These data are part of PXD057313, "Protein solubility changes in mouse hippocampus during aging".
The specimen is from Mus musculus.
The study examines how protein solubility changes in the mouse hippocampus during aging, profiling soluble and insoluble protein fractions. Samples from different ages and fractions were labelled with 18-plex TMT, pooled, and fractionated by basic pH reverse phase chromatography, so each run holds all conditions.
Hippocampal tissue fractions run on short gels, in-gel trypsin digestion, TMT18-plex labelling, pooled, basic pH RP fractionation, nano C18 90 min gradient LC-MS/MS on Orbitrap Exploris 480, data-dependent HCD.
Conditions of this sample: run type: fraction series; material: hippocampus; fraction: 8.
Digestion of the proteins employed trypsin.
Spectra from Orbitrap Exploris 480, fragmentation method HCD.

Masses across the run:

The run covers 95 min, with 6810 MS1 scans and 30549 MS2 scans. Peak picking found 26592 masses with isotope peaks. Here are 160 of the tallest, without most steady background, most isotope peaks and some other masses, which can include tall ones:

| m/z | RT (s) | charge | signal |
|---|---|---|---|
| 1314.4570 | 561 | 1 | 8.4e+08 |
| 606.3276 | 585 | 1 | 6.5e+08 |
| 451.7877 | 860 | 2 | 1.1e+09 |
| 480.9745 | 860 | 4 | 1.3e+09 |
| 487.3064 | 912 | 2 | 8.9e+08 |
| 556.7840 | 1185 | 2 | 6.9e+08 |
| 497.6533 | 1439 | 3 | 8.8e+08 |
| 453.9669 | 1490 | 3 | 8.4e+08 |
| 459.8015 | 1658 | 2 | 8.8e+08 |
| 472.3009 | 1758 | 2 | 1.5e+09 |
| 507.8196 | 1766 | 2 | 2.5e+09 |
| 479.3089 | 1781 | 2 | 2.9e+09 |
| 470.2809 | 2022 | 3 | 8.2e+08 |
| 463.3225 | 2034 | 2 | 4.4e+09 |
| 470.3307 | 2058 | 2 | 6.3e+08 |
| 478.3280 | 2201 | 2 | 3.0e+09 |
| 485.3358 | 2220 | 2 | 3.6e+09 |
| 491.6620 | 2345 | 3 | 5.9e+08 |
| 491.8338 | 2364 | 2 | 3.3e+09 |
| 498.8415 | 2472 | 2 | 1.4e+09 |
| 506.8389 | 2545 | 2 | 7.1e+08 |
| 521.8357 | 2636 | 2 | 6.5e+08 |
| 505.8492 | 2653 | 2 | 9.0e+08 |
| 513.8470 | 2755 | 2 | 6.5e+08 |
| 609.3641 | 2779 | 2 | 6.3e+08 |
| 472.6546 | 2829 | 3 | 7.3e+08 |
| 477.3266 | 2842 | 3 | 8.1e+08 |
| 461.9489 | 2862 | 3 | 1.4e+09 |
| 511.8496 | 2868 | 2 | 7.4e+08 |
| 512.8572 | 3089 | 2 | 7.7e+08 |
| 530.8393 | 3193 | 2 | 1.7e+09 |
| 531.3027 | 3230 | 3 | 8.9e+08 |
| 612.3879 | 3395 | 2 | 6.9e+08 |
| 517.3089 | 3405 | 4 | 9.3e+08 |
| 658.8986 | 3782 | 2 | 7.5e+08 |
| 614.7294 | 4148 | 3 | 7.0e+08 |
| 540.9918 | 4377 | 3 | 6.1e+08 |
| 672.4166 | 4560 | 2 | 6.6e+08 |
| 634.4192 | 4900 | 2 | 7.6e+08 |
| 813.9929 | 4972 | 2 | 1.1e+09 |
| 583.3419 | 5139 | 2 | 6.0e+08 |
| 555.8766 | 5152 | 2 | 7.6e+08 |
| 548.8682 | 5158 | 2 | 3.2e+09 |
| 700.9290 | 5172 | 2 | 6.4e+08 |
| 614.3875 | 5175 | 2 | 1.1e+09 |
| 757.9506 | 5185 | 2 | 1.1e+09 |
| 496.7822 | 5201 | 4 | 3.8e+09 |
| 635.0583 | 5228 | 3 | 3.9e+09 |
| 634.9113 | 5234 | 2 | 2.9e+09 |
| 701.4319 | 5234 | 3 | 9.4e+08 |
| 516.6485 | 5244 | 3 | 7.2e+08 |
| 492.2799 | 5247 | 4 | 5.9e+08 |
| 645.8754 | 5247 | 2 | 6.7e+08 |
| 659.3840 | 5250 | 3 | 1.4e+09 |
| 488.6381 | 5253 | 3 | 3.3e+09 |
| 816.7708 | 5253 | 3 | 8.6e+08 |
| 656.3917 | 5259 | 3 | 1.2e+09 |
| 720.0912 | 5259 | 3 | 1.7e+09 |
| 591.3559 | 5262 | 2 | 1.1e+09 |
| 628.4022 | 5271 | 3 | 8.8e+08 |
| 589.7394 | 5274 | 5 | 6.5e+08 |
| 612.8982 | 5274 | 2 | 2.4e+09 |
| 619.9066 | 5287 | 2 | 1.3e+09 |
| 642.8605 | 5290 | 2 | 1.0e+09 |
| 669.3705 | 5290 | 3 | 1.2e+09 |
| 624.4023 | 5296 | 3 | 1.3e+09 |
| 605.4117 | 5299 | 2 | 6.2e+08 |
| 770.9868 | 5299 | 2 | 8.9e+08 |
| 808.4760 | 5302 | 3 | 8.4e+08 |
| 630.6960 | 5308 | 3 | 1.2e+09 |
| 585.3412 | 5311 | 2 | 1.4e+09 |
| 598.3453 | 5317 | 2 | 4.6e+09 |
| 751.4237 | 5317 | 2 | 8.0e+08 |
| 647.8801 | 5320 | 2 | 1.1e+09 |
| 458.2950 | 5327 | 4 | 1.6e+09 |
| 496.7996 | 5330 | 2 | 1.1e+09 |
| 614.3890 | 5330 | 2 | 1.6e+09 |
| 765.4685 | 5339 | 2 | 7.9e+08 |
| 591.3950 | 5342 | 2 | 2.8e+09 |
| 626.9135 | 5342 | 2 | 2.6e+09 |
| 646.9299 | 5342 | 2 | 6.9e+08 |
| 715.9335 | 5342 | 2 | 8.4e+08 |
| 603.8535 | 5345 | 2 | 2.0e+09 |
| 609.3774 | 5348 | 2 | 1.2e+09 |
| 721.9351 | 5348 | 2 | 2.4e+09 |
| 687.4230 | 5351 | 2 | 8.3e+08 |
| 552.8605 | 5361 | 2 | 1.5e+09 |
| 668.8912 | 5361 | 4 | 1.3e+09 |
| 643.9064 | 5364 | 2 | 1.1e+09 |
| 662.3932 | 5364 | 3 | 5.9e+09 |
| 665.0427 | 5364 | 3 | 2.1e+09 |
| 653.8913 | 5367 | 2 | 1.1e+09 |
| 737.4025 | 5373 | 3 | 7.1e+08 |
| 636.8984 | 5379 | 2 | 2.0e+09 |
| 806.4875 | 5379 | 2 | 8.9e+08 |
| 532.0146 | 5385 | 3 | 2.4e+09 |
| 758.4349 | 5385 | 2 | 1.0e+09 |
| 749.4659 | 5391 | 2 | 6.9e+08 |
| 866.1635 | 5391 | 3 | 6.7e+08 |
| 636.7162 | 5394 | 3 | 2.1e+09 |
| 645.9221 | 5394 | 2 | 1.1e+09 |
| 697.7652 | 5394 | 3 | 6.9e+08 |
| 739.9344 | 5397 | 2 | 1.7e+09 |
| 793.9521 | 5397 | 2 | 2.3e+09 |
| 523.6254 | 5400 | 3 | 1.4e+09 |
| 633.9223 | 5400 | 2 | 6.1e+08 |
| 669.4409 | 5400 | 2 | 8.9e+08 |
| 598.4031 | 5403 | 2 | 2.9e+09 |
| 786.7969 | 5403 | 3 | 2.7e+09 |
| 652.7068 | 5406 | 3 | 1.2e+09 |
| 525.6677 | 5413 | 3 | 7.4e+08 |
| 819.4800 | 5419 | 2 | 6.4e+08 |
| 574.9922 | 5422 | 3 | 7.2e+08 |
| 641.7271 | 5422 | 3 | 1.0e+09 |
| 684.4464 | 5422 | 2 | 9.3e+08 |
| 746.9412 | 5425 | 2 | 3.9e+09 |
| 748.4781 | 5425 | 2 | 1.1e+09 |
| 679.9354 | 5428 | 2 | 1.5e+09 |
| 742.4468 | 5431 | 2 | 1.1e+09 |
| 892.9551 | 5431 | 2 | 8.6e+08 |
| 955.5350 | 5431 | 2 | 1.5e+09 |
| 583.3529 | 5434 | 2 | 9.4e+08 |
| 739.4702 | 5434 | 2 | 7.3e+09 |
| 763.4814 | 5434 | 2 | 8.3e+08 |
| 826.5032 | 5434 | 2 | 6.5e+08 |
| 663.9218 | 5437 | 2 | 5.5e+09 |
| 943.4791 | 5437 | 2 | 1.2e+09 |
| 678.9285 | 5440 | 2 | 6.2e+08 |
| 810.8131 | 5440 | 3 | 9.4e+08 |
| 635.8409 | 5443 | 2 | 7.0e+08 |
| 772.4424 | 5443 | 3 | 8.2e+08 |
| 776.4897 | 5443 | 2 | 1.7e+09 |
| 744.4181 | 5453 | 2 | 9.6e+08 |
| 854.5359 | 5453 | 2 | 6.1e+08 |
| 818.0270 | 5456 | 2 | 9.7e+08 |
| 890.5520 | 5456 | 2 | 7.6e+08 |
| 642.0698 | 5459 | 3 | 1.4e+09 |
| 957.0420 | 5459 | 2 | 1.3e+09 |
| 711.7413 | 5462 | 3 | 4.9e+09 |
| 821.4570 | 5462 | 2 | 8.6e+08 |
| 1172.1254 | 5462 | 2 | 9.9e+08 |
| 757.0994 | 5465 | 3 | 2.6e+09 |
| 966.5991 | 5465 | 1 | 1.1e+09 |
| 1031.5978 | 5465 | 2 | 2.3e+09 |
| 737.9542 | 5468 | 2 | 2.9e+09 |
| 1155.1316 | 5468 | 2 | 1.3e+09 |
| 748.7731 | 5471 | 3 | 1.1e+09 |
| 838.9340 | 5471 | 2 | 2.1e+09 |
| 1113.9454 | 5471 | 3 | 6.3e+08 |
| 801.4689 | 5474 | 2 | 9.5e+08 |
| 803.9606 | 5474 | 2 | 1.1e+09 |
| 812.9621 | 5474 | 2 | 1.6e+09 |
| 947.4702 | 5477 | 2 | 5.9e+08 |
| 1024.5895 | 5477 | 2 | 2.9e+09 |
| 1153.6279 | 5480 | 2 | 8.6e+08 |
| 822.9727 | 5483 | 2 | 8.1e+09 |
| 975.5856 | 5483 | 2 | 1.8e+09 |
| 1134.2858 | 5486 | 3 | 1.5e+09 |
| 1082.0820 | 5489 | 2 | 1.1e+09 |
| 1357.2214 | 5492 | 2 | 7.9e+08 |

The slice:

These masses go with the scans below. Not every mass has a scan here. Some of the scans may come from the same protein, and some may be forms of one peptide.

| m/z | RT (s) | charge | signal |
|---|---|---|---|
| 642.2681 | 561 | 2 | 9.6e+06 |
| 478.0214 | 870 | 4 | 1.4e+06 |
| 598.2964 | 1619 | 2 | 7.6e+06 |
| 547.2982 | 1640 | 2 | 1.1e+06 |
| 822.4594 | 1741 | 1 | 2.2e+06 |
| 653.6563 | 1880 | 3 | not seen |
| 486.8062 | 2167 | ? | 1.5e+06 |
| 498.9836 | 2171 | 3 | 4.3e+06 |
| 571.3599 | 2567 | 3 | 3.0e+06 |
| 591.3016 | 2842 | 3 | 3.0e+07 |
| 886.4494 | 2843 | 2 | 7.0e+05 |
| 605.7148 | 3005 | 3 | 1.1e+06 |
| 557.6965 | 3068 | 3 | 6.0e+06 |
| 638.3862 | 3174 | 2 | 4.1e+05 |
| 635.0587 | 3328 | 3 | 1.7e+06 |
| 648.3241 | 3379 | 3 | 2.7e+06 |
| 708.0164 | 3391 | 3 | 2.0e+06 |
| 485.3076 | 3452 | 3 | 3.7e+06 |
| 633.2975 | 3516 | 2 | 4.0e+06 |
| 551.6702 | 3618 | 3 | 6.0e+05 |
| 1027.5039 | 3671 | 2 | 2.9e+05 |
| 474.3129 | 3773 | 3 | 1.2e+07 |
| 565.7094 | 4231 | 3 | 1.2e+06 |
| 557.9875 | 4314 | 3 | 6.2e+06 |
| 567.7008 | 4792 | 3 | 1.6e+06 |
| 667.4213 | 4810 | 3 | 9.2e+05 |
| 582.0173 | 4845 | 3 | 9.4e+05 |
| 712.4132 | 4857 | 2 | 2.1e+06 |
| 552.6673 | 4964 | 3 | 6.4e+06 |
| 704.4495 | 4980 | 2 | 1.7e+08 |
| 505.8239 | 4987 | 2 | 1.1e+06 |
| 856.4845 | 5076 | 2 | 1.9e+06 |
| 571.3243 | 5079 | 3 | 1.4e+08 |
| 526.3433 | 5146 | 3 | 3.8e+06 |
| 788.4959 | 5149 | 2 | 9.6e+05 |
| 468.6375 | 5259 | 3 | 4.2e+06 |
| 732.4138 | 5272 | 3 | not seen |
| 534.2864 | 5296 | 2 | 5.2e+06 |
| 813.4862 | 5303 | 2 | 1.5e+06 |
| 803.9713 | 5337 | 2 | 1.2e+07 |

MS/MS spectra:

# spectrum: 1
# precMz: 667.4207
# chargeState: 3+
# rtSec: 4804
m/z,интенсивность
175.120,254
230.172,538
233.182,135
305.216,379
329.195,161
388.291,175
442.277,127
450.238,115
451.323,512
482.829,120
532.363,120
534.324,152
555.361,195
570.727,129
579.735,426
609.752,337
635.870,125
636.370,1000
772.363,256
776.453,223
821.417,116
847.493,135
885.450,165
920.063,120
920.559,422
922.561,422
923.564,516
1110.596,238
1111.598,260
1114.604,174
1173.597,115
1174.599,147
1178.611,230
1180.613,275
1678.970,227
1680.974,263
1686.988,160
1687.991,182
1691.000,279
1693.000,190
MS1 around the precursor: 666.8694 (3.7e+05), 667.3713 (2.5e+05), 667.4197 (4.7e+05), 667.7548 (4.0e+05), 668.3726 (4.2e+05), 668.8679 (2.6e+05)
Peaks accounted for: y1 +K(tmtpro) = 451.323, b2 +(tmtpro)-TQ = 534.324, b4 +LE = 776.453, b5 +A = 847.493, tag ion = 305.216
Assignment: (tmtpro)-TQLEAVNGK(tmtpro)K(tmtpro)
Confidence: probable

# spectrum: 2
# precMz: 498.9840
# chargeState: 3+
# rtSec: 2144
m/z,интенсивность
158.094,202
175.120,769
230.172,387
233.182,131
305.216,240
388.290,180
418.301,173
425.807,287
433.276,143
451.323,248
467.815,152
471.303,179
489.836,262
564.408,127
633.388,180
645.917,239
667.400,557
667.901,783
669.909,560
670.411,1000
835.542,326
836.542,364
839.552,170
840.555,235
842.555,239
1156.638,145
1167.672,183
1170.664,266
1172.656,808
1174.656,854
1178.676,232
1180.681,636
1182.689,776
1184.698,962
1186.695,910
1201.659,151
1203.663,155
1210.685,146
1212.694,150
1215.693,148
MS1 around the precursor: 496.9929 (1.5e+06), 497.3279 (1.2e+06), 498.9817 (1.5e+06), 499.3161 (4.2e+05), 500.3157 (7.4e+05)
Peaks accounted for: y1 +R = 175.120, b1 +(tmtpro)-I = 418.301, b2^2+ +K(tmtpro) = 425.807, b3^2+ +Q = 489.836, y1-17 = 158.094, tag ion = 305.216
Assignment: (tmtpro)-IK(tmtpro)QVNER
Confidence: probable

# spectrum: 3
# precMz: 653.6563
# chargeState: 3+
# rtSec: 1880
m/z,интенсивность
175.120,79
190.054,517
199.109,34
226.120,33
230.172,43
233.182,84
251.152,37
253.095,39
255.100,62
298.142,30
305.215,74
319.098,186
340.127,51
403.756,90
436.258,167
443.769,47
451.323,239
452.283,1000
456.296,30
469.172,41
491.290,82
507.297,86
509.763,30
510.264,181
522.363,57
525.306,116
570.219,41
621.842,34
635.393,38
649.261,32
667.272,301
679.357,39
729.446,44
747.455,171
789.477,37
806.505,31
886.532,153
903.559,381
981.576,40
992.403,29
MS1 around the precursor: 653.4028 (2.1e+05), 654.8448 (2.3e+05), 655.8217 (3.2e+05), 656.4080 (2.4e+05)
Peaks accounted for: y1 +R = 175.120, y4 +PLA = 456.296, y7 +PPR = 806.505, y7^2+ = 403.756, y8 +P = 903.559, y8^2+ = 452.283, y11^2+ +SHD = 621.842, b1 +(ac)-M(ox) = 190.054, b2 +E = 319.098, y7-17 = 789.477, y8-17 = 886.532, y8-17^2+ = 443.769, b2-64 = 255.100, b9-64 = 992.403, int. PT = 199.109, int. HD = 253.095, int. EAP = 298.142, int. SHD = 340.127, int. ESHD = 469.172, int. PTESHD = 667.272
Assignment: (ac)-M(ox)EAPTESHDPPPRPLAR
Confidence: probable

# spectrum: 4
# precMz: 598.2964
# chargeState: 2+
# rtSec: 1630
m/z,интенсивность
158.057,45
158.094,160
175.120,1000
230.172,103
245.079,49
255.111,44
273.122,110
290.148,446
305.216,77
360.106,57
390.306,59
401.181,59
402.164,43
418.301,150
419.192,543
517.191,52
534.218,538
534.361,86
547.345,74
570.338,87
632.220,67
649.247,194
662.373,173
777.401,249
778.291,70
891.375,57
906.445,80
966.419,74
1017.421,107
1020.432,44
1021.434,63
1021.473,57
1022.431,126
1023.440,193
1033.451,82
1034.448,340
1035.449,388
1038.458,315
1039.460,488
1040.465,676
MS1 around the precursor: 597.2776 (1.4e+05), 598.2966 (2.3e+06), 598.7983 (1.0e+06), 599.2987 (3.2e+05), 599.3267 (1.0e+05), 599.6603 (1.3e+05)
Peaks accounted for: y1 +R = 175.120, y2 +D = 290.148, y3 +E = 419.192, y4 +D = 534.218, y5 +D = 649.247, y6 +E = 778.291, b1 +(tmtpro)-L = 418.301, b2 +E = 547.345, b3 +D = 662.373, b4 +D = 777.401, b5 +E = 906.445, b6 +D = 1021.473, y1-17 = 158.094, y2-17 = 273.122, y3-18 = 401.181, y3-17 = 402.164, y4-17 = 517.191, y5-17 = 632.220, a1 = 390.306, int. ED = 245.079, int. EDD = 360.106, tag ion = 305.216
Assignment: (tmtpro)-LEDDEDR
Confidence: secure

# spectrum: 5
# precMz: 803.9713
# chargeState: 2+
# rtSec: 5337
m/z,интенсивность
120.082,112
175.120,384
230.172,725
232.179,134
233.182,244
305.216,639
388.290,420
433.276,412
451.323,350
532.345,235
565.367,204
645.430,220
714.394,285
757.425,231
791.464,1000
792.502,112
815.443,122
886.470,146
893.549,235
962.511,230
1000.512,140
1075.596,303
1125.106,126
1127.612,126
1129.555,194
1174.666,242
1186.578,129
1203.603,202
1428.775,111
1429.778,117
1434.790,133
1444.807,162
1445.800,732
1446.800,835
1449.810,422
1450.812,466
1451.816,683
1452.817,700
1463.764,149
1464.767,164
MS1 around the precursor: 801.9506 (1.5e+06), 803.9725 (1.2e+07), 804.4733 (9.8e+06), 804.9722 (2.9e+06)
Peaks accounted for: y1 +R = 175.120, y7 = 714.394, y8 +T = 815.443, y9 +F = 962.511, y10 +L = 1075.596, y11 +V = 1174.666, b1 +(tmtpro)-Q = 433.276, b2 +V = 532.345, b3 +L = 645.430, b4 +F = 792.502, b5 +T = 893.549, F immonium = 120.082, tag ion = 305.216
Assignment: (tmtpro)-QVLFTPATQAAR
Confidence: secure

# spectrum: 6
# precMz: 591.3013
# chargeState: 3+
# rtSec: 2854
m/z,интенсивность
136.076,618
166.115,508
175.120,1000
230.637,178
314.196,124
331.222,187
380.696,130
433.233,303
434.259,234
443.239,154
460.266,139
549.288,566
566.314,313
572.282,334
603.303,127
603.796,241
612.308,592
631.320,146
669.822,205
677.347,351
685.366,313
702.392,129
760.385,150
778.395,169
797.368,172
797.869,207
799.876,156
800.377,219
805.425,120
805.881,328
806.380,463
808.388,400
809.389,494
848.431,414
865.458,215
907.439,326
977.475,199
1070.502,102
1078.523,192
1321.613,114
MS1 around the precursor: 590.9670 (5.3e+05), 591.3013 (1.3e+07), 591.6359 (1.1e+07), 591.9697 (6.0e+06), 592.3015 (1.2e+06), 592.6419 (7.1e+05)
Peaks accounted for: y1 +R = 175.120, y2 +R = 331.222, y2^2+ = 166.115, y3 +E = 460.266, y3^2+ = 230.637, y5 +LE = 702.392, y6 +Y = 865.458, y6^2+ = 433.233, y9^2+ +QTE = 612.308, y10^2+ +D = 669.822, b1 +(tmtpro)-E = 434.259, b2 +D = 549.288, b3 +Q = 677.347, b4 +T = 778.395, b5 +E = 907.439, b6 +Y = 1070.502, y2-17 = 314.196, y3-17 = 443.239, y4-17 = 572.282, y5-17 = 685.366, y6-17 = 848.431, y7-17 = 977.475, y8-17 = 1078.523, y9-18^2+ = 603.303, y9-17^2+ = 603.796, y10-17 = 1321.613, b4-18 = 760.385, Y immonium = 136.076
Assignment: (tmtpro)-EDQTEYLEERR
Confidence: secure

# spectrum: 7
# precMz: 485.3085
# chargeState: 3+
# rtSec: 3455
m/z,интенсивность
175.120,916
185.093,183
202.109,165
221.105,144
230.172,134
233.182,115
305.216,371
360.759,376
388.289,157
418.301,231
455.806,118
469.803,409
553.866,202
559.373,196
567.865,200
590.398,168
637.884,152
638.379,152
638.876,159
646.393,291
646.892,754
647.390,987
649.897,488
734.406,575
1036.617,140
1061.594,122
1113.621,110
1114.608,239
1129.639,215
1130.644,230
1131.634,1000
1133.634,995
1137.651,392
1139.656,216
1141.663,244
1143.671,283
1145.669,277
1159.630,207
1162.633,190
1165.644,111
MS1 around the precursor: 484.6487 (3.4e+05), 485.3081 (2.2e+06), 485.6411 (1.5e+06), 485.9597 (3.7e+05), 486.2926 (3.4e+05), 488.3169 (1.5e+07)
Peaks accounted for: y1 +R = 175.120, y3^2+ +LK(tmtpro) = 360.759, y6 +SND = 1036.617, b1 +(tmtpro)-L = 418.301, b4 +SND = 734.406, y2-17 = 590.398, tag ion = 305.216
Assignment: (tmtpro)-LSNDLK(tmtpro)R
Confidence: outside chance

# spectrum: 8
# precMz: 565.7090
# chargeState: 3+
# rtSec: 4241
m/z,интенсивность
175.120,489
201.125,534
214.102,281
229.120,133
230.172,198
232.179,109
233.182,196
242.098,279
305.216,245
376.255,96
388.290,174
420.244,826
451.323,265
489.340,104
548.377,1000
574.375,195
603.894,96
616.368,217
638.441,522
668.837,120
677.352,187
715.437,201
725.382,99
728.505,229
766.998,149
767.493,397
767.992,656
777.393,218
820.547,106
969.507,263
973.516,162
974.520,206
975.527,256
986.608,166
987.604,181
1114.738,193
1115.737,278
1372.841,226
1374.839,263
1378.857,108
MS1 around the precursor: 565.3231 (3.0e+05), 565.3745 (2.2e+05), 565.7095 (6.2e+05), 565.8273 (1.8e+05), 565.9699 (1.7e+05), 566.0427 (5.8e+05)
Peaks accounted for: y1 +K(tmtpro) = 451.323, y2 +P = 548.377, y6^2+ = 638.441, b1 +(tmtpro)-D = 420.244, b3 +PV = 616.368, b4 +V = 715.437, b5^2+ +K(tmtpro) = 574.375, int. PVVK(tmtpro) = 728.505, tag ion = 305.216
Assignment: (tmtpro)-DPVVK(tmtpro)PK(tmtpro)
Confidence: secure

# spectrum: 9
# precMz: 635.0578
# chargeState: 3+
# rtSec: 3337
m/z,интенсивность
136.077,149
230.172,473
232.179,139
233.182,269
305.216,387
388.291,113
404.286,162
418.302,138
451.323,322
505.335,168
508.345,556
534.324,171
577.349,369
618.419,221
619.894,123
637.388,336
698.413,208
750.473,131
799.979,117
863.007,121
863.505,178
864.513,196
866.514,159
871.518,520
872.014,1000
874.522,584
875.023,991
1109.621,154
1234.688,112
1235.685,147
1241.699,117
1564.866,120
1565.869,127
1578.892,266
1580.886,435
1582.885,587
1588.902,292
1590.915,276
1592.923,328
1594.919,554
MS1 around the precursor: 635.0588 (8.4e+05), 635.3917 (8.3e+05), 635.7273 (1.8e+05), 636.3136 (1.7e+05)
Peaks accounted for: y1 +K(tmtpro) = 451.323, y2 +G = 508.345, y3 +E = 637.388, y4 +L = 750.473, y5 +N = 864.513, y8 +GST = 1109.621, b6^2+ = 577.349, b8^2+ +LE = 698.413, tag ion = 305.216
Assignment: (tmtpro)-GK(tmtpro)GSTNLEGK(tmtpro)
Confidence: secure

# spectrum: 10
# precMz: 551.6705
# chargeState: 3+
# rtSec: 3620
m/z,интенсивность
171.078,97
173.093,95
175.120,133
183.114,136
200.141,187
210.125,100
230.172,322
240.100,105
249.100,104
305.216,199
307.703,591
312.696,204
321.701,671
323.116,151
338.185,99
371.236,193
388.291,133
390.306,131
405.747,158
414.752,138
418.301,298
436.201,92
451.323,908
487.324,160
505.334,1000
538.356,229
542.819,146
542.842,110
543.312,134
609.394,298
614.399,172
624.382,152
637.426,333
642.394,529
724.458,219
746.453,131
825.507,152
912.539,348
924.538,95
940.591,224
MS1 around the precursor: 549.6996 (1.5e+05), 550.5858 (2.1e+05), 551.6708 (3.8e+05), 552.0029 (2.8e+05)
Peaks accounted for: y1 +K(tmtpro) = 451.323, y3 +SV = 637.426, y4 +S = 724.458, y5 +T = 825.507, y6 +S = 912.539, b1 +(tmtpro)-I = 418.301, b2 +S = 505.334, b3 +H = 642.394, b3^2+ = 321.701, b4^2+ +V = 371.236, b5^2+ +S = 414.752, b2-18 = 487.324, b3-18 = 624.382, b3-18^2+ = 312.696, b5-18^2+ = 405.747, a1 = 390.306, a3 = 614.399, tag ion = 305.216
Assignment: (tmtpro)-ISHVSTSSVK(tmtpro)
Confidence: secure

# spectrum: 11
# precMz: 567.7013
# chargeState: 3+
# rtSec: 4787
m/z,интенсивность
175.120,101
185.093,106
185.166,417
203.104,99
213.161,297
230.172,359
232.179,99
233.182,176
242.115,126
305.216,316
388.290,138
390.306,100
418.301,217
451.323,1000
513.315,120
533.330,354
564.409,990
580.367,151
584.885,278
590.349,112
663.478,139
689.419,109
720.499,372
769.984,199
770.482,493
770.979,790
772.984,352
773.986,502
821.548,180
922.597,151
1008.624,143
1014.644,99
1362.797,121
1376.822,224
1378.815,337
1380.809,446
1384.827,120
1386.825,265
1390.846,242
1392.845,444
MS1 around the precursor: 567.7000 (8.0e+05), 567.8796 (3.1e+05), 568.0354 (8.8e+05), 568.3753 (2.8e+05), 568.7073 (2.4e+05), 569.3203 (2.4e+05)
Peaks accounted for: y1 +K(tmtpro) = 451.323, y2 +E = 580.367, y5^2+ +GVK(tmtpro) = 584.885, b1 +(tmtpro)-L = 418.301, b2 +D = 533.330, b3 +G = 590.349, b4 +V = 689.419, a1 = 390.306, tag ion = 305.216
Assignment: (tmtpro)-LDGVK(tmtpro)EK(tmtpro)
Confidence: secure

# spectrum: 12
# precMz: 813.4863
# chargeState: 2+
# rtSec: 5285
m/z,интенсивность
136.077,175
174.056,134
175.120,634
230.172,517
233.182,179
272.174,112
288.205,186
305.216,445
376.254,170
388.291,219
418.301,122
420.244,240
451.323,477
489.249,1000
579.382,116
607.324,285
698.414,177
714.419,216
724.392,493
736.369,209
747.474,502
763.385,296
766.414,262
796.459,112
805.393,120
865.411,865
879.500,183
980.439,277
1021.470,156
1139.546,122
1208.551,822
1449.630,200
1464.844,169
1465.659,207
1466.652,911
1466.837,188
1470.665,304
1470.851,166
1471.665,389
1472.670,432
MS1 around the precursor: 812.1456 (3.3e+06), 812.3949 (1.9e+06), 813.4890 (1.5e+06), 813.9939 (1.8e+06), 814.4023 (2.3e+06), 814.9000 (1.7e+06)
Peaks accounted for: y1 +K(tmtpro) = 451.323, y2 +Q = 579.382, y4 +PA = 747.474, b1 +(tmtpro)-A = 376.254, b5 = 766.414, b6 +L = 879.500, tag ion = 305.216
Assignment: (tmtpro)-ATGMTLPAQK(tmtpro)
Confidence: probable

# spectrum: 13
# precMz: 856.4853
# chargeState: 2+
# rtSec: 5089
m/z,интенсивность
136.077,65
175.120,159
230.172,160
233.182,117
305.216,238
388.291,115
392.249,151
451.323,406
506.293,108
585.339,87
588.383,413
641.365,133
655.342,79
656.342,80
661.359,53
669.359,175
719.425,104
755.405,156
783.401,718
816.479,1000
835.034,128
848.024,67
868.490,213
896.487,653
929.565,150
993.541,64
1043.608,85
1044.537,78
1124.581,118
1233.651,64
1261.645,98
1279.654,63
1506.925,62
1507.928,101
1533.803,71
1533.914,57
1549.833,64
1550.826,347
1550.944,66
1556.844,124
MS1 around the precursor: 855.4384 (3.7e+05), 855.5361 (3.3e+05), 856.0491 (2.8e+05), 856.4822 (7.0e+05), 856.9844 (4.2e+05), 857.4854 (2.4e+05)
Peaks accounted for: y1 +K(tmtpro) = 451.323, y2 +H = 588.383, y3 +M = 719.425, y4 +P = 816.479, y5 +L = 929.565, y6 +N = 1043.608, b1 +(tmtpro)-S = 392.249, b2 +N = 506.293, b3 +Y = 669.359, b4 +N = 783.401, b5 +L = 896.487, b6 +P = 993.541, b7 +M = 1124.581, b8 +H = 1261.645, a3 = 641.365, a4 = 755.405, a5 = 868.490, a8 = 1233.651, Y immonium = 136.077, tag ion = 305.216
Assignment: (tmtpro)-SNYNLPMHK(tmtpro)
Confidence: secure

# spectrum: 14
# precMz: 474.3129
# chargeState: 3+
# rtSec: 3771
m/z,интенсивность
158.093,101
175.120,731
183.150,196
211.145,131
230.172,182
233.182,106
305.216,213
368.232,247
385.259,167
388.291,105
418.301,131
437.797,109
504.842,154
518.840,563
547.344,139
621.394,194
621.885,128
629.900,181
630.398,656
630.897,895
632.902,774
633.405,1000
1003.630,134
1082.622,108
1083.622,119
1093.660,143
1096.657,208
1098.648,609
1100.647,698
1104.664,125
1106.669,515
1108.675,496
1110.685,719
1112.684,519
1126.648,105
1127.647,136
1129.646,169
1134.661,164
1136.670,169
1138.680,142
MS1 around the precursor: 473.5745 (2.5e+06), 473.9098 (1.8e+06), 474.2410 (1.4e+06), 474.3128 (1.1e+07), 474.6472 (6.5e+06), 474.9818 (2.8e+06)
Peaks accounted for: y1 +R = 175.120, y3 +PL = 385.259, y5^2+ +GK(tmtpro) = 437.797, y6 +E = 1003.630, b1 +(tmtpro)-L = 418.301, b2 +E = 547.344, b4^2+ +GK(tmtpro) = 518.840, y1-17 = 158.093, y3-17 = 368.232, tag ion = 305.216
Assignment: (tmtpro)-LEGK(tmtpro)PLR
Confidence: probable

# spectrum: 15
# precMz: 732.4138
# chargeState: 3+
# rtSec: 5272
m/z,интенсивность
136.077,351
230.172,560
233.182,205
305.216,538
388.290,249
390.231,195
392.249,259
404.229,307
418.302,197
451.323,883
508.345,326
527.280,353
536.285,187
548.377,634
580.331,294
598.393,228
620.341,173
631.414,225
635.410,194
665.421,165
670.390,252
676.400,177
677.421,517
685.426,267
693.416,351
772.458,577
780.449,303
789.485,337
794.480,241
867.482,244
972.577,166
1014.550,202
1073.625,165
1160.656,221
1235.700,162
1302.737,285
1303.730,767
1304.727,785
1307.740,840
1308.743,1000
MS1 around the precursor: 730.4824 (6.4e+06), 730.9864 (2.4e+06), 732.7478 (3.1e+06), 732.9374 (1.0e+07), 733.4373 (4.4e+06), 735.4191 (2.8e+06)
Peaks accounted for: y1 +K(tmtpro) = 451.323, y2 +P = 548.377, y3 +S = 635.410, b3 +(tmtpro)-HLD = 670.390, b4^2+ +H = 404.229, b6^2+ +YT = 536.285, b6-18^2+ = 527.280, Y immonium = 136.077, tag ion = 305.216
Assignment: (tmtpro)-HLDHYTVYNLSPK(tmtpro)
Confidence: secure
Probably mixed in: (tmtpro)-STSISSFK(tmtpro)/2 at m/z 732.94, with b3 = 580.331, y2 = 598.393, y3 = 685.426, b4 = 693.416, y4 = 772.458, b5 = 780.449, b6 = 867.482, y6 = 972.577, b7 = 1014.550, y7 = 1073.625

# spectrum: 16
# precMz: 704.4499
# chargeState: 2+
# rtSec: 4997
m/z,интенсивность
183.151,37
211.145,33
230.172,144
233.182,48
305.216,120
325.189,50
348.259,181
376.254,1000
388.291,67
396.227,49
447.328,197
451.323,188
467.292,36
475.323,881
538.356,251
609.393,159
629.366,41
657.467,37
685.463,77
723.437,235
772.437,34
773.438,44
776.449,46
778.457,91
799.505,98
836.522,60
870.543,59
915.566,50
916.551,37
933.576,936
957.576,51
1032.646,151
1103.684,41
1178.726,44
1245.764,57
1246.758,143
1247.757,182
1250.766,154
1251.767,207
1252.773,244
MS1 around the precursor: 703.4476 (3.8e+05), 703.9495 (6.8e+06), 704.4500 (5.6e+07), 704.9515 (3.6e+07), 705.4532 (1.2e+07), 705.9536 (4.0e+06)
Peaks accounted for: y1 +K(tmtpro) = 451.323, y2 +S = 538.356, y3 +A = 609.393, y4 +N = 723.437, y5 +L = 836.522, y6 +P = 933.576, y6^2+ = 467.292, y7 +V = 1032.646, b1 +(tmtpro)-A = 376.254, b2 +V = 475.323, b4 +PL = 685.463, b5 +N = 799.505, b6 +A = 870.543, b7 +S = 957.576, y6-18 = 915.566, y6-17 = 916.551, a1 = 348.259, a2 = 447.328, a4 = 657.467, int. PL-28 = 183.151, int. PL = 211.145, int. PLN = 325.189, int. PLNA = 396.227, tag ion = 305.216
Assignment: (tmtpro)-AVPLNASK(tmtpro)
Confidence: secure

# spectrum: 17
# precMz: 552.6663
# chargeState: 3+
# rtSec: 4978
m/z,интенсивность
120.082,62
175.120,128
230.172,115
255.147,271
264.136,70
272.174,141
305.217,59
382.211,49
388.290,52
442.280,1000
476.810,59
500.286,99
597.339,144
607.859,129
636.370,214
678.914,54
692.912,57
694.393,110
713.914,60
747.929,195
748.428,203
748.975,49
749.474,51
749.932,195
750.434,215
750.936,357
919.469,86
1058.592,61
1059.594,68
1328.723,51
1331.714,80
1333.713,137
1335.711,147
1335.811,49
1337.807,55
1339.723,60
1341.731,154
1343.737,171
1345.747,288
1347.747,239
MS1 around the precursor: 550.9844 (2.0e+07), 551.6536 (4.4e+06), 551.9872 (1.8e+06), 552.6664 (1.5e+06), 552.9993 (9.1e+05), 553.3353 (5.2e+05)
Peaks accounted for: y1 +R = 175.120, y2 +P = 272.174, y4 +GL = 442.280, y8 = 919.469, b3^2+ +(tmtpro)-K(tmtpro)TN = 476.810, b5^2+ +FD = 607.859, b6^2+ +G = 636.370, b7^2+ +L = 692.912, y2-17 = 255.147, F immonium = 120.082, tag ion = 305.217
Assignment: (tmtpro)-K(tmtpro)TNFDGLPR
Confidence: secure

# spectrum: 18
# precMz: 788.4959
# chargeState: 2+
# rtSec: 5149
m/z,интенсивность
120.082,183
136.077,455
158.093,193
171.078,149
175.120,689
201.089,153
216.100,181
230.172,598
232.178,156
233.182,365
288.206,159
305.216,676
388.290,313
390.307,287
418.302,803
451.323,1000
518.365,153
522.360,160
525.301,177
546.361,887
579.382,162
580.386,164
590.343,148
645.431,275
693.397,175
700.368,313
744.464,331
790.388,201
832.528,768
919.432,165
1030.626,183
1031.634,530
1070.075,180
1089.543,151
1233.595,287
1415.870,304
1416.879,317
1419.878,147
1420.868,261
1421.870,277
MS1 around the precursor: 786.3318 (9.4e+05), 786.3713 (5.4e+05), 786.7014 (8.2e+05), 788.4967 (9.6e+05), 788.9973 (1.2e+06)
Peaks accounted for: y1 +K(tmtpro) = 451.323, y2 +Q = 579.382, y5 +PGV = 832.528, y7 +PT = 1030.626, b1 +(tmtpro)-L = 418.302, b2 +Q = 546.361, b4 +PT = 744.464, a1 = 390.307, a2 = 518.365, tag ion = 305.216
Assignment: (tmtpro)-LQPTPGVQK(tmtpro)
Confidence: secure

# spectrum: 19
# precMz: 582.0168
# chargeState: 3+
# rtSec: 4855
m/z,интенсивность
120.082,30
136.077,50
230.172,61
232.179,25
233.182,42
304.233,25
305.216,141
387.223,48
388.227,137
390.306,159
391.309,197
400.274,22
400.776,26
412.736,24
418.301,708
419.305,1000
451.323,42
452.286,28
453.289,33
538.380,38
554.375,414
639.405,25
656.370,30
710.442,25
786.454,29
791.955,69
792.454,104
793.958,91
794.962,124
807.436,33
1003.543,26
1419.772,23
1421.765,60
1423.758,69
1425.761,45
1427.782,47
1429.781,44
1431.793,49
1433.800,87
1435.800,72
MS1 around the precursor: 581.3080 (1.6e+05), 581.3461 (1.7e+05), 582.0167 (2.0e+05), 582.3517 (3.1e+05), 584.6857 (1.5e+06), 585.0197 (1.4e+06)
Peaks accounted for: y1 +K(tmtpro) = 451.323, y3 +TS = 639.405, y4 +A = 710.442, b1 +(tmtpro)-F = 452.286, b4^2+ +SER = 412.736, b4-17 = 807.436, F immonium = 120.082, tag ion = 305.216
Assignment: (tmtpro)-FSERPLATSK(tmtpro)
Confidence: probable

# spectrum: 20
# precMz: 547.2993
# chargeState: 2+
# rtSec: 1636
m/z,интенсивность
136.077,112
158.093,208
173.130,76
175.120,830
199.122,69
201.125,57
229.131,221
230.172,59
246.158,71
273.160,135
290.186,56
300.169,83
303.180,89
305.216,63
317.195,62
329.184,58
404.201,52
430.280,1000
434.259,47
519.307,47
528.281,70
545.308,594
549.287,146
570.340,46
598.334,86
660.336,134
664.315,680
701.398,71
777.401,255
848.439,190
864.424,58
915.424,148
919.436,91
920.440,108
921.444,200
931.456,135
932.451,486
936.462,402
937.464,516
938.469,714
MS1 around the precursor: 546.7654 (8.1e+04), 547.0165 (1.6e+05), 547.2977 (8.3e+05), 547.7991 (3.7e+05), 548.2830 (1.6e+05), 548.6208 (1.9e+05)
Peaks accounted for: y1 +R = 175.120, y2 +A = 246.158, y3 +A = 317.195, y4 +L = 430.280, y5 +D = 545.308, y5^2+ = 273.160, y6 +D = 660.336, b1 +(tmtpro)-E = 434.259, b2 +D = 549.287, b3 +D = 664.315, b4 +L = 777.401, b5 +A = 848.439, y1-17 = 158.093, y2-17 = 229.131, y3-17 = 300.169, y5-17 = 528.281, tag ion = 305.216
Assignment: (tmtpro)-EDDLAAR
Confidence: secure

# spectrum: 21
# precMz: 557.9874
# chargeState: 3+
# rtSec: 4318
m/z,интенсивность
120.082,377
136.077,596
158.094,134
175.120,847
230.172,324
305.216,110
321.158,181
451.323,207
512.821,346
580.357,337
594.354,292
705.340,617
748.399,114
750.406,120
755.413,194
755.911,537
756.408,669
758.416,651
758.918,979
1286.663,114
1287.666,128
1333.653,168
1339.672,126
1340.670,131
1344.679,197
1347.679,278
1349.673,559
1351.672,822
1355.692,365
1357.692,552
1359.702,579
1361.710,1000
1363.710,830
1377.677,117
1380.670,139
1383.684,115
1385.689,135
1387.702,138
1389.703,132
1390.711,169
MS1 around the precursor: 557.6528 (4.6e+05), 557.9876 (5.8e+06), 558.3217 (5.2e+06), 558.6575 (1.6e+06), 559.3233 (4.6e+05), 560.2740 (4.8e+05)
Peaks accounted for: y1 +R = 175.120, y5 = 705.340, b4^2+ = 512.821, b5^2+ +Y = 594.354, y1-17 = 158.094, y2-17 = 321.158, F immonium = 120.082, Y immonium = 136.077, tag ion = 305.216
Assignment: (tmtpro)-TK(tmtpro)EGYFYR
Confidence: secure

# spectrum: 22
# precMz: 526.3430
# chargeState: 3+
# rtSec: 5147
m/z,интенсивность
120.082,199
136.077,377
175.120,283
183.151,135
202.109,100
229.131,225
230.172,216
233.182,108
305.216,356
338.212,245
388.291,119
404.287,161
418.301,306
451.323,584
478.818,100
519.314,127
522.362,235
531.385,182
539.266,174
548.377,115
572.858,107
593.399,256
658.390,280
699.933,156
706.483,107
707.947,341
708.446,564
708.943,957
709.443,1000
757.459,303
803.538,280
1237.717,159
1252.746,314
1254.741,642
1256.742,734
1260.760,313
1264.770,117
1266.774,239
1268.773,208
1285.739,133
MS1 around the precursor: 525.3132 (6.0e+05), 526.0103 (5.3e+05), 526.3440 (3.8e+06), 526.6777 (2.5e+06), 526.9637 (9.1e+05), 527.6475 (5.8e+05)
Peaks accounted for: y1 +K(tmtpro) = 451.323, y2 +A = 522.362, y3 +A = 593.399, y4 +L = 706.483, y5 +P = 803.538, b1 +(tmtpro)-V = 404.287, b2 +D = 519.314, b3^2+ +R = 338.212, b3-17 = 658.390, b4-17 = 757.459, tag ion = 305.216
Assignment: (tmtpro)-VDRVPLAAK(tmtpro)
Confidence: secure

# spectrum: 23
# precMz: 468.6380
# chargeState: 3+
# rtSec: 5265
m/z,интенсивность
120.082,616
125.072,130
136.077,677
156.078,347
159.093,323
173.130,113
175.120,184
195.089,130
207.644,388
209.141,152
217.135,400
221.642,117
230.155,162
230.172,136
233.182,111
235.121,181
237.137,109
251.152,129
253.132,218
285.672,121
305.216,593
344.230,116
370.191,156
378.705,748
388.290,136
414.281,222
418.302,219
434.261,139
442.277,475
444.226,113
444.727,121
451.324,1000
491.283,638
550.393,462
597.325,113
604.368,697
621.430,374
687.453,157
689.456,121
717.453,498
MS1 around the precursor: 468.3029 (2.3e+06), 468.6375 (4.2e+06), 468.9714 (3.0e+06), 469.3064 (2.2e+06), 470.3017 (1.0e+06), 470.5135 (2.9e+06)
Peaks accounted for: y1 +K(tmtpro) = 451.324, y2 +V = 550.393, y3 +H = 687.453, y3^2+ = 344.230, b2 +(tmtpro)-AD = 491.283, b3 +L = 604.368, b4 +L = 717.453, a4 = 689.456, tag ion = 305.216
Assignment: (tmtpro)-ADLLHVK(tmtpro)
Confidence: secure

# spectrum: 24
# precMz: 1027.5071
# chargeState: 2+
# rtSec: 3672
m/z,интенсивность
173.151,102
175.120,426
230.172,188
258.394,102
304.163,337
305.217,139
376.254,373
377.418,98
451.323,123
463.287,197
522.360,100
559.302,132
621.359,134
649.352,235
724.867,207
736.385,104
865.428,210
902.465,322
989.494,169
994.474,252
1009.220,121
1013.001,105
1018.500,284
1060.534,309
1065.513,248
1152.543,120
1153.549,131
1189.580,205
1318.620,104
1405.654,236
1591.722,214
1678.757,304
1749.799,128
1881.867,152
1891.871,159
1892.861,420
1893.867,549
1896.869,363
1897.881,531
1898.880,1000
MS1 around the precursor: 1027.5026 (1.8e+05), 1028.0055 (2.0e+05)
Peaks accounted for: y1 +R = 175.120, y2 +E = 304.163, y8 = 902.465, y9 +S = 989.494, y10 +A = 1060.534, y11 +E = 1189.580, y12 +E = 1318.620, y13 +S = 1405.654, y15 +GE = 1591.722, y16 +S = 1678.757, b1 +(tmtpro)-A = 376.254, b2 +S = 463.287, b4 +GE = 649.352, b5 +S = 736.385, b6 +E = 865.428, b7 +E = 994.474, b8 +A = 1065.513, b9 +S = 1152.543, a4 = 621.359, parent-18^2+ = 1018.500, tag ion = 305.217, b9 isotope = 1153.549
Assignment: (tmtpro)-ASGESEEASPSLTAEER
Confidence: secure

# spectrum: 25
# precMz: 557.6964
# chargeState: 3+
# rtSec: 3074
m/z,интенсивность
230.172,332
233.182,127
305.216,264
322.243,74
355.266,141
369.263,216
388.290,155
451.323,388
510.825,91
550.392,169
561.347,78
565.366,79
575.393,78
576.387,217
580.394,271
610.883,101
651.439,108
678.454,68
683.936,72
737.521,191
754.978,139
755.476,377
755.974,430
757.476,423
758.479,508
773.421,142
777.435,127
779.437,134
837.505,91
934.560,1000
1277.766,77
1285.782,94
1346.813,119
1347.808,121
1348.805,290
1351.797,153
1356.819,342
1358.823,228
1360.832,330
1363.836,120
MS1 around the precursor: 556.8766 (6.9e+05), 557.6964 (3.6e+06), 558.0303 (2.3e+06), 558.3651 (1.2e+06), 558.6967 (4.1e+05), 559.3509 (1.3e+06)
Peaks accounted for: y1 +K(tmtpro) = 451.323, y2 +V = 550.392, y3 +T = 651.439, y5 +GE = 837.505, y6 +P = 934.560, b1 +(tmtpro)-K(tmtpro) = 737.521, b1^2+ = 369.263, b4^2+ +PGE = 510.825, b5^2+ +T = 561.347, b6^2+ +V = 610.883, tag ion = 305.216
Assignment: (tmtpro)-K(tmtpro)PGETVK(tmtpro)
Confidence: probable

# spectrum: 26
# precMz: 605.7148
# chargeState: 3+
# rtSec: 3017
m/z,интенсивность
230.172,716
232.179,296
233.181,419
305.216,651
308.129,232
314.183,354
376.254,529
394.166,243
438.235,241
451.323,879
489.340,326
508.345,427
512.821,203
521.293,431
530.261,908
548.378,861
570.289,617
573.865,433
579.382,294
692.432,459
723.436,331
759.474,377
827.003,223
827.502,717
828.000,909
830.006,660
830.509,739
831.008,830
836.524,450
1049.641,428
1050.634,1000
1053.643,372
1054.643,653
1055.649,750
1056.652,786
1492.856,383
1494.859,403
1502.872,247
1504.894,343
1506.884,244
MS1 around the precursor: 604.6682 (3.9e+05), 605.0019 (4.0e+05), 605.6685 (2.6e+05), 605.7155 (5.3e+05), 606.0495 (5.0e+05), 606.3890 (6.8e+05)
Peaks accounted for: y1 +K(tmtpro) = 451.323, y2 +P = 548.378, y4 +GS = 692.432, b4^2+ = 512.821, y6-18 = 830.509, tag ion = 305.216
Assignment: (tmtpro)-TK(tmtpro)EGVGSPK(tmtpro)
Confidence: secure

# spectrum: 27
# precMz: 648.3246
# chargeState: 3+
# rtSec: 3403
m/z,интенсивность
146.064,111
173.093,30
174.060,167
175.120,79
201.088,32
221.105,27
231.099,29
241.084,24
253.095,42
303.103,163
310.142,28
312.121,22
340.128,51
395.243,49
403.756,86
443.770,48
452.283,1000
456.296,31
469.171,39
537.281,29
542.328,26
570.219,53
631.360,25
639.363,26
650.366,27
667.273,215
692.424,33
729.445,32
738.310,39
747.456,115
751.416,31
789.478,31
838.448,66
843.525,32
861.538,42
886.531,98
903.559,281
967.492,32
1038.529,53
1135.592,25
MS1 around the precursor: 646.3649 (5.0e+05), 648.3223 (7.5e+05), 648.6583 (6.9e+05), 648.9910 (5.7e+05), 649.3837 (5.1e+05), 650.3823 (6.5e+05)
Relative to scan 3, the neutral mass is about 16.00 Da lighter. The peaks in common include scan 3's y1, y4, y7^2+, y8 and y8^2+. Shifted by that mass: that scan's b1 to 174.060, b2 to 303.103.
Peaks accounted for: y1 +R = 175.120, y4 +PLA = 456.296, y7^2+ +PPR = 403.756, y8 +P = 903.559, y8^2+ = 452.283, b1 +(ac)-M = 174.060, b2 +E = 303.103, y6-17 = 692.424, y7-17 = 789.478, y7-17^2+ = 395.243, y8-17 = 886.531, y8-17^2+ = 443.770, a1 = 146.064, int. EA-28 = 173.093, int. EA = 201.088, int. TE = 231.099, int. HD = 253.095, int. DPP = 310.142, int. SHD = 340.128, int. ESHD = 469.171, int. PTESHD = 667.273
Assignment: (ac)-MEAPTESHDPPPRPLAR
Confidence: probable

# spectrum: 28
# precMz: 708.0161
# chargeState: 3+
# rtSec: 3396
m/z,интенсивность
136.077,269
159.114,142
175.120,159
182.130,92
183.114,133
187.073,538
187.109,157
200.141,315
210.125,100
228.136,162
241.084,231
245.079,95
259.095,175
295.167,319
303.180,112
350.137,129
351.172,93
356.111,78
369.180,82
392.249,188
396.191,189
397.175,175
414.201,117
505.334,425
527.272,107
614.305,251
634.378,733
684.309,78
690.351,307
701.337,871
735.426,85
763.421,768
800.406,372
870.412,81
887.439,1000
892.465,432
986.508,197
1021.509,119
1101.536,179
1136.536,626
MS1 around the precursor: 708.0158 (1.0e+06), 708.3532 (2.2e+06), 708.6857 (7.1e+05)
Peaks accounted for: y1 +R = 175.120, y2 +Q = 303.180, y4 +SH = 527.272, y5 +S = 614.305, y6 +S = 701.337, y6^2+ = 351.172, y7 +V = 800.406, y8 +S = 887.439, y9 +V = 986.508, y10 +D = 1101.536, b1 +(tmtpro)-S = 392.249, b2 +I = 505.334, b3 +E = 634.378, b4 +E = 763.421, b5 +E = 892.465, b6 +E = 1021.509, b7 +D = 1136.536, y6-17 = 684.309, y8-17 = 870.412, a4 = 735.426, int. VS-28 = 159.114, int. VS = 187.109, int. EE-18 = 241.084, int. ED = 245.079, int. EE = 259.095
Assignment: (tmtpro)-SIEEEEDVSVSSSHQR
Confidence: secure

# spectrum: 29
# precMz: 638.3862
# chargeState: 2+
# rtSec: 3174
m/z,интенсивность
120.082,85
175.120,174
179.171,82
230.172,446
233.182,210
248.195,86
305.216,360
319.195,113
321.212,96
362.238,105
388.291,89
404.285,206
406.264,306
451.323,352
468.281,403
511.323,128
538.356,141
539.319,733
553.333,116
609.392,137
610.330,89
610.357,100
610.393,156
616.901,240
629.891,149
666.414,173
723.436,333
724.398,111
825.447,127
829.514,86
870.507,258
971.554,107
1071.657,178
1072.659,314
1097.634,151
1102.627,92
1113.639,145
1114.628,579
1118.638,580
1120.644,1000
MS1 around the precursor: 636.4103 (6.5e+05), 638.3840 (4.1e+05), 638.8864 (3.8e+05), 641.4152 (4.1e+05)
Peaks accounted for: y1 +K(tmtpro) = 451.323, y3 +GT = 609.392, y4 +G = 666.414, y5 +G = 723.436, y6 +F = 870.507, b1 +(tmtpro)-T = 406.264, b2 +F = 553.333, b3 +G = 610.357, b5 +GG = 724.398, b6 +T = 825.447, F immonium = 120.082, tag ion = 305.216
Assignment: (tmtpro)-TFGGGTK(tmtpro)
Confidence: secure

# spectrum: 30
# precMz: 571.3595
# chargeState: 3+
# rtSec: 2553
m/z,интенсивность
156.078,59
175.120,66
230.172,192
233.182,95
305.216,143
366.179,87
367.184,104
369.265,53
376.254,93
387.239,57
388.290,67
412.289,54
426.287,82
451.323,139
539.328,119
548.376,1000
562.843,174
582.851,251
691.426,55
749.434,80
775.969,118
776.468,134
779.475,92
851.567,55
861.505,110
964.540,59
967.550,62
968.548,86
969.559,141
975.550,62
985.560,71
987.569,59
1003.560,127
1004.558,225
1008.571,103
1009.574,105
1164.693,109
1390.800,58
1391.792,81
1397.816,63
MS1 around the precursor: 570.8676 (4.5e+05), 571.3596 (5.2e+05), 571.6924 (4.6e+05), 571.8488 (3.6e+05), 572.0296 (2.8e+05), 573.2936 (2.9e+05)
Peaks accounted for: y1 +K(tmtpro) = 451.323, y2 +P = 548.376, y5 +PTD = 861.505, y6 +N = 975.550, b1^2+ +(tmtpro)-K(tmtpro) = 369.265, b2 +N = 851.567, b2^2+ = 426.287, b5 +PTD = 1164.693, b5^2+ = 582.851, tag ion = 305.216
Assignment: (tmtpro)-K(tmtpro)NPTDPK(tmtpro)
Confidence: probable

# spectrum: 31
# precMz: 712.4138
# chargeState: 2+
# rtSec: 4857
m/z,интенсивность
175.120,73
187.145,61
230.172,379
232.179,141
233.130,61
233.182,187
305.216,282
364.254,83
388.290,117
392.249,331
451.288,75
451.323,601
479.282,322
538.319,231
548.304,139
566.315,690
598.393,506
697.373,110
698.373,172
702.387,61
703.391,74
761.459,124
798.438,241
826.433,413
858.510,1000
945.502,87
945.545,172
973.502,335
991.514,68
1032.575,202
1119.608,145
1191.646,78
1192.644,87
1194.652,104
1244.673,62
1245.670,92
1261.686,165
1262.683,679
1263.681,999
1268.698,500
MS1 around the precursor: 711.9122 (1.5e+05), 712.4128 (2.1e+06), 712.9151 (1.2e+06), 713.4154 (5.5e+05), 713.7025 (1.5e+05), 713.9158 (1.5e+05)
Peaks accounted for: y1 +K(tmtpro) = 451.323, y2 +F = 598.393, y3 +Y = 761.459, y4 +P = 858.510, y5 +S = 945.545, y6 +S = 1032.575, b1 +(tmtpro)-S = 392.249, b2 +S = 479.282, b3 +S = 566.315, b5 +PY = 826.433, b6 +F = 973.502, b3-18 = 548.304, a1 = 364.254, a2 = 451.288, a3 = 538.319, a5 = 798.438, a6 = 945.502, tag ion = 305.216
Assignment: (tmtpro)-SSSPYFK(tmtpro)
Confidence: secure

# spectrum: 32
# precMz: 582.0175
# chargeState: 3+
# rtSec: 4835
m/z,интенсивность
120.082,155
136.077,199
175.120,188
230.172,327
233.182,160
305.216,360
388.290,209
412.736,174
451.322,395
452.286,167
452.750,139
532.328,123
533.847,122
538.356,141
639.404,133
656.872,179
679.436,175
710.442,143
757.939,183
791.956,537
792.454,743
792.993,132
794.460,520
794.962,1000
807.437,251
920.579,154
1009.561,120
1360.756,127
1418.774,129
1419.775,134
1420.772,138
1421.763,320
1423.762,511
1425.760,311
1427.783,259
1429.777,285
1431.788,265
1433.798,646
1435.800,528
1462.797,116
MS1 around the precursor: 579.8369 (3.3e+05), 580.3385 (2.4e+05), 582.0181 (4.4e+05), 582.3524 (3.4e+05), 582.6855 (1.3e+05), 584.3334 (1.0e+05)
Same precursor as scan 19 and at about the same time. Recurring here: that scan's b1, b4^2+, y1, y3 and y4.
Peaks accounted for: y1 +K(tmtpro) = 451.322, y2 +S = 538.356, y3 +T = 639.404, y4 +A = 710.442, y6 +PL = 920.579, b1 +(tmtpro)-F = 452.286, b4^2+ +SER = 412.736, b4-17 = 807.437, b5-17^2+ = 452.750, F immonium = 120.082, tag ion = 305.216
Assignment: (tmtpro)-FSERPLATSK(tmtpro)
Confidence: secure

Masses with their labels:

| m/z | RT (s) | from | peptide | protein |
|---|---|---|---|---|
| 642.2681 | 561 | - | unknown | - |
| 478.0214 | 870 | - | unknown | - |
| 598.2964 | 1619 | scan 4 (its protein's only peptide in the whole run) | (tmtpro)-LEDDEDR | Madd (rests on one peptide) |
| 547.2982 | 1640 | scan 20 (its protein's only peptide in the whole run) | (tmtpro)-EDDLAAR | Serac1 (rests on one peptide) |
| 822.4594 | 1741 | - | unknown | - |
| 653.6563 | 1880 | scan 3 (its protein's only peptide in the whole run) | (ac)-M(ox)EAPTESHDPPPRPLAR | Tiam2 (rests on one peptide) |
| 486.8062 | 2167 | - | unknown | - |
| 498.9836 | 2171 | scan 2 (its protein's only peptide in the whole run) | (tmtpro)-IK(tmtpro)QVNER | Osbp (rests on one peptide) |
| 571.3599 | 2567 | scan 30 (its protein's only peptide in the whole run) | (tmtpro)-K(tmtpro)NPTDPK(tmtpro) | Lbr (rests on one peptide) |
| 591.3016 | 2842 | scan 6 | (tmtpro)-EDQTEYLEERR | Hsp90aa1 (or a close relative) |
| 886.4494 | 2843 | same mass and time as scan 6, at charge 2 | (tmtpro)-EDQTEYLEERR | Hsp90aa1 (or a close relative) |
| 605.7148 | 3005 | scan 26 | (tmtpro)-TK(tmtpro)EGVGSPK(tmtpro) | Ubr4 |
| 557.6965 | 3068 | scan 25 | (tmtpro)-K(tmtpro)PGETVK(tmtpro) | Anti-CEA 79 single chain Fv (Q921A6) |
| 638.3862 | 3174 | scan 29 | (tmtpro)-TFGGGTK(tmtpro) | Anti-CEA 79 single chain Fv (Q921A6) (or a close relative) |
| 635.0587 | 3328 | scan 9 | (tmtpro)-GK(tmtpro)GSTNLEGK(tmtpro) | Dnajc6 |
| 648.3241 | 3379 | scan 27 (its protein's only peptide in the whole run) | (ac)-MEAPTESHDPPPRPLAR | Tiam2 (rests on one peptide) |
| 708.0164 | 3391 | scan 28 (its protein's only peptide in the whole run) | (tmtpro)-SIEEEEDVSVSSSHQR | Mia3 (rests on one peptide) |
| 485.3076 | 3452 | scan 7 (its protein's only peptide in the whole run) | (tmtpro)-LSNDLK(tmtpro)R (only a guess) | Agap1, if the peptide is right (rests on one peptide) |
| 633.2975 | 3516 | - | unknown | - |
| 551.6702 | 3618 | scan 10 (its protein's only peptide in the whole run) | (tmtpro)-ISHVSTSSVK(tmtpro) | Inppl1 (rests on one peptide) |
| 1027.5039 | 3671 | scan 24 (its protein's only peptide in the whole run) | (tmtpro)-ASGESEEASPSLTAEER | Kdm6a (rests on one peptide) |
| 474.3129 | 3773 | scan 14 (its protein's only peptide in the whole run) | (tmtpro)-LEGK(tmtpro)PLR | Slc25a27 (rests on one peptide) |
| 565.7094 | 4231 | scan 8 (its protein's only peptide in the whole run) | (tmtpro)-DPVVK(tmtpro)PK(tmtpro) | Dhx8 (rests on one peptide) |
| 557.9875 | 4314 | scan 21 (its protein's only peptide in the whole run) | (tmtpro)-TK(tmtpro)EGYFYR | Asns (rests on one peptide) |
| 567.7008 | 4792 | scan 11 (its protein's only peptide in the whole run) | (tmtpro)-LDGVK(tmtpro)EK(tmtpro) | Alb (rests on one peptide) |
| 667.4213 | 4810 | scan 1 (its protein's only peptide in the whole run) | (tmtpro)-TQLEAVNGK(tmtpro)K(tmtpro) | Hspa12b (rests on one peptide) |
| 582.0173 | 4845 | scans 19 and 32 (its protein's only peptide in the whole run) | (tmtpro)-FSERPLATSK(tmtpro) | Prdm8 (rests on one peptide) |
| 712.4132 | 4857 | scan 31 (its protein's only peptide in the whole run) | (tmtpro)-SSSPYFK(tmtpro) | Klhl38 (or a close relative) (rests on one peptide) |
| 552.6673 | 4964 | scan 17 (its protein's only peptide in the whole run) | (tmtpro)-K(tmtpro)TNFDGLPR | Fsd1l (rests on one peptide) |
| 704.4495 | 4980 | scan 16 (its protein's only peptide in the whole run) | (tmtpro)-AVPLNASK(tmtpro) | Vapa (rests on one peptide) |
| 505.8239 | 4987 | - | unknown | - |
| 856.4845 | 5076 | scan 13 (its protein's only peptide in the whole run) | (tmtpro)-SNYNLPMHK(tmtpro) | Rpl4 (rests on one peptide) |
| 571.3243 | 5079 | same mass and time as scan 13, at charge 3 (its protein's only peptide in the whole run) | (tmtpro)-SNYNLPMHK(tmtpro) | Rpl4 (rests on one peptide) |
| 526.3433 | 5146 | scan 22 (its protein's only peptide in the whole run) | (tmtpro)-VDRVPLAAK(tmtpro) | Taf7 (rests on one peptide) |
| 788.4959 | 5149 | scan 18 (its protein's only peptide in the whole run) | (tmtpro)-LQPTPGVQK(tmtpro) | Epg5 (rests on one peptide) |
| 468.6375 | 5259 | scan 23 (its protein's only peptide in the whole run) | (tmtpro)-ADLLHVK(tmtpro) | Rasl11b (rests on one peptide) |
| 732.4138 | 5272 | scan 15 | (tmtpro)-HLDHYTVYNLSPK(tmtpro) | Dnajc6 |
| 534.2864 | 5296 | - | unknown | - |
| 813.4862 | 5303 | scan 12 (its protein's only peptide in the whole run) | (tmtpro)-ATGMTLPAQK(tmtpro) | Rigi (rests on one peptide) |
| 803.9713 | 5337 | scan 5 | (tmtpro)-QVLFTPATQAAR | Ubr4 |

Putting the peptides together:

- Scans 5 and 26: 2 peptides of E3 ubiquitin-protein ligase UBR4 (Ubr4, A2AN08). These scans cover residues 451-459 and 4128-4139 of its 5180 residues.
- Scans 9 and 15: 2 peptides of Auxilin (Dnajc6, Q80TZ3). These scans cover residues 127-139 and 792-801 of its 938 residues.
- Scans 25 and 29: 2 peptides of Anti-CEA 79 single chain Fv (Q921A6). These scans cover residues 13-19 and 229-235 of its 241 residues. 1 of the peptides could also come from a close relative.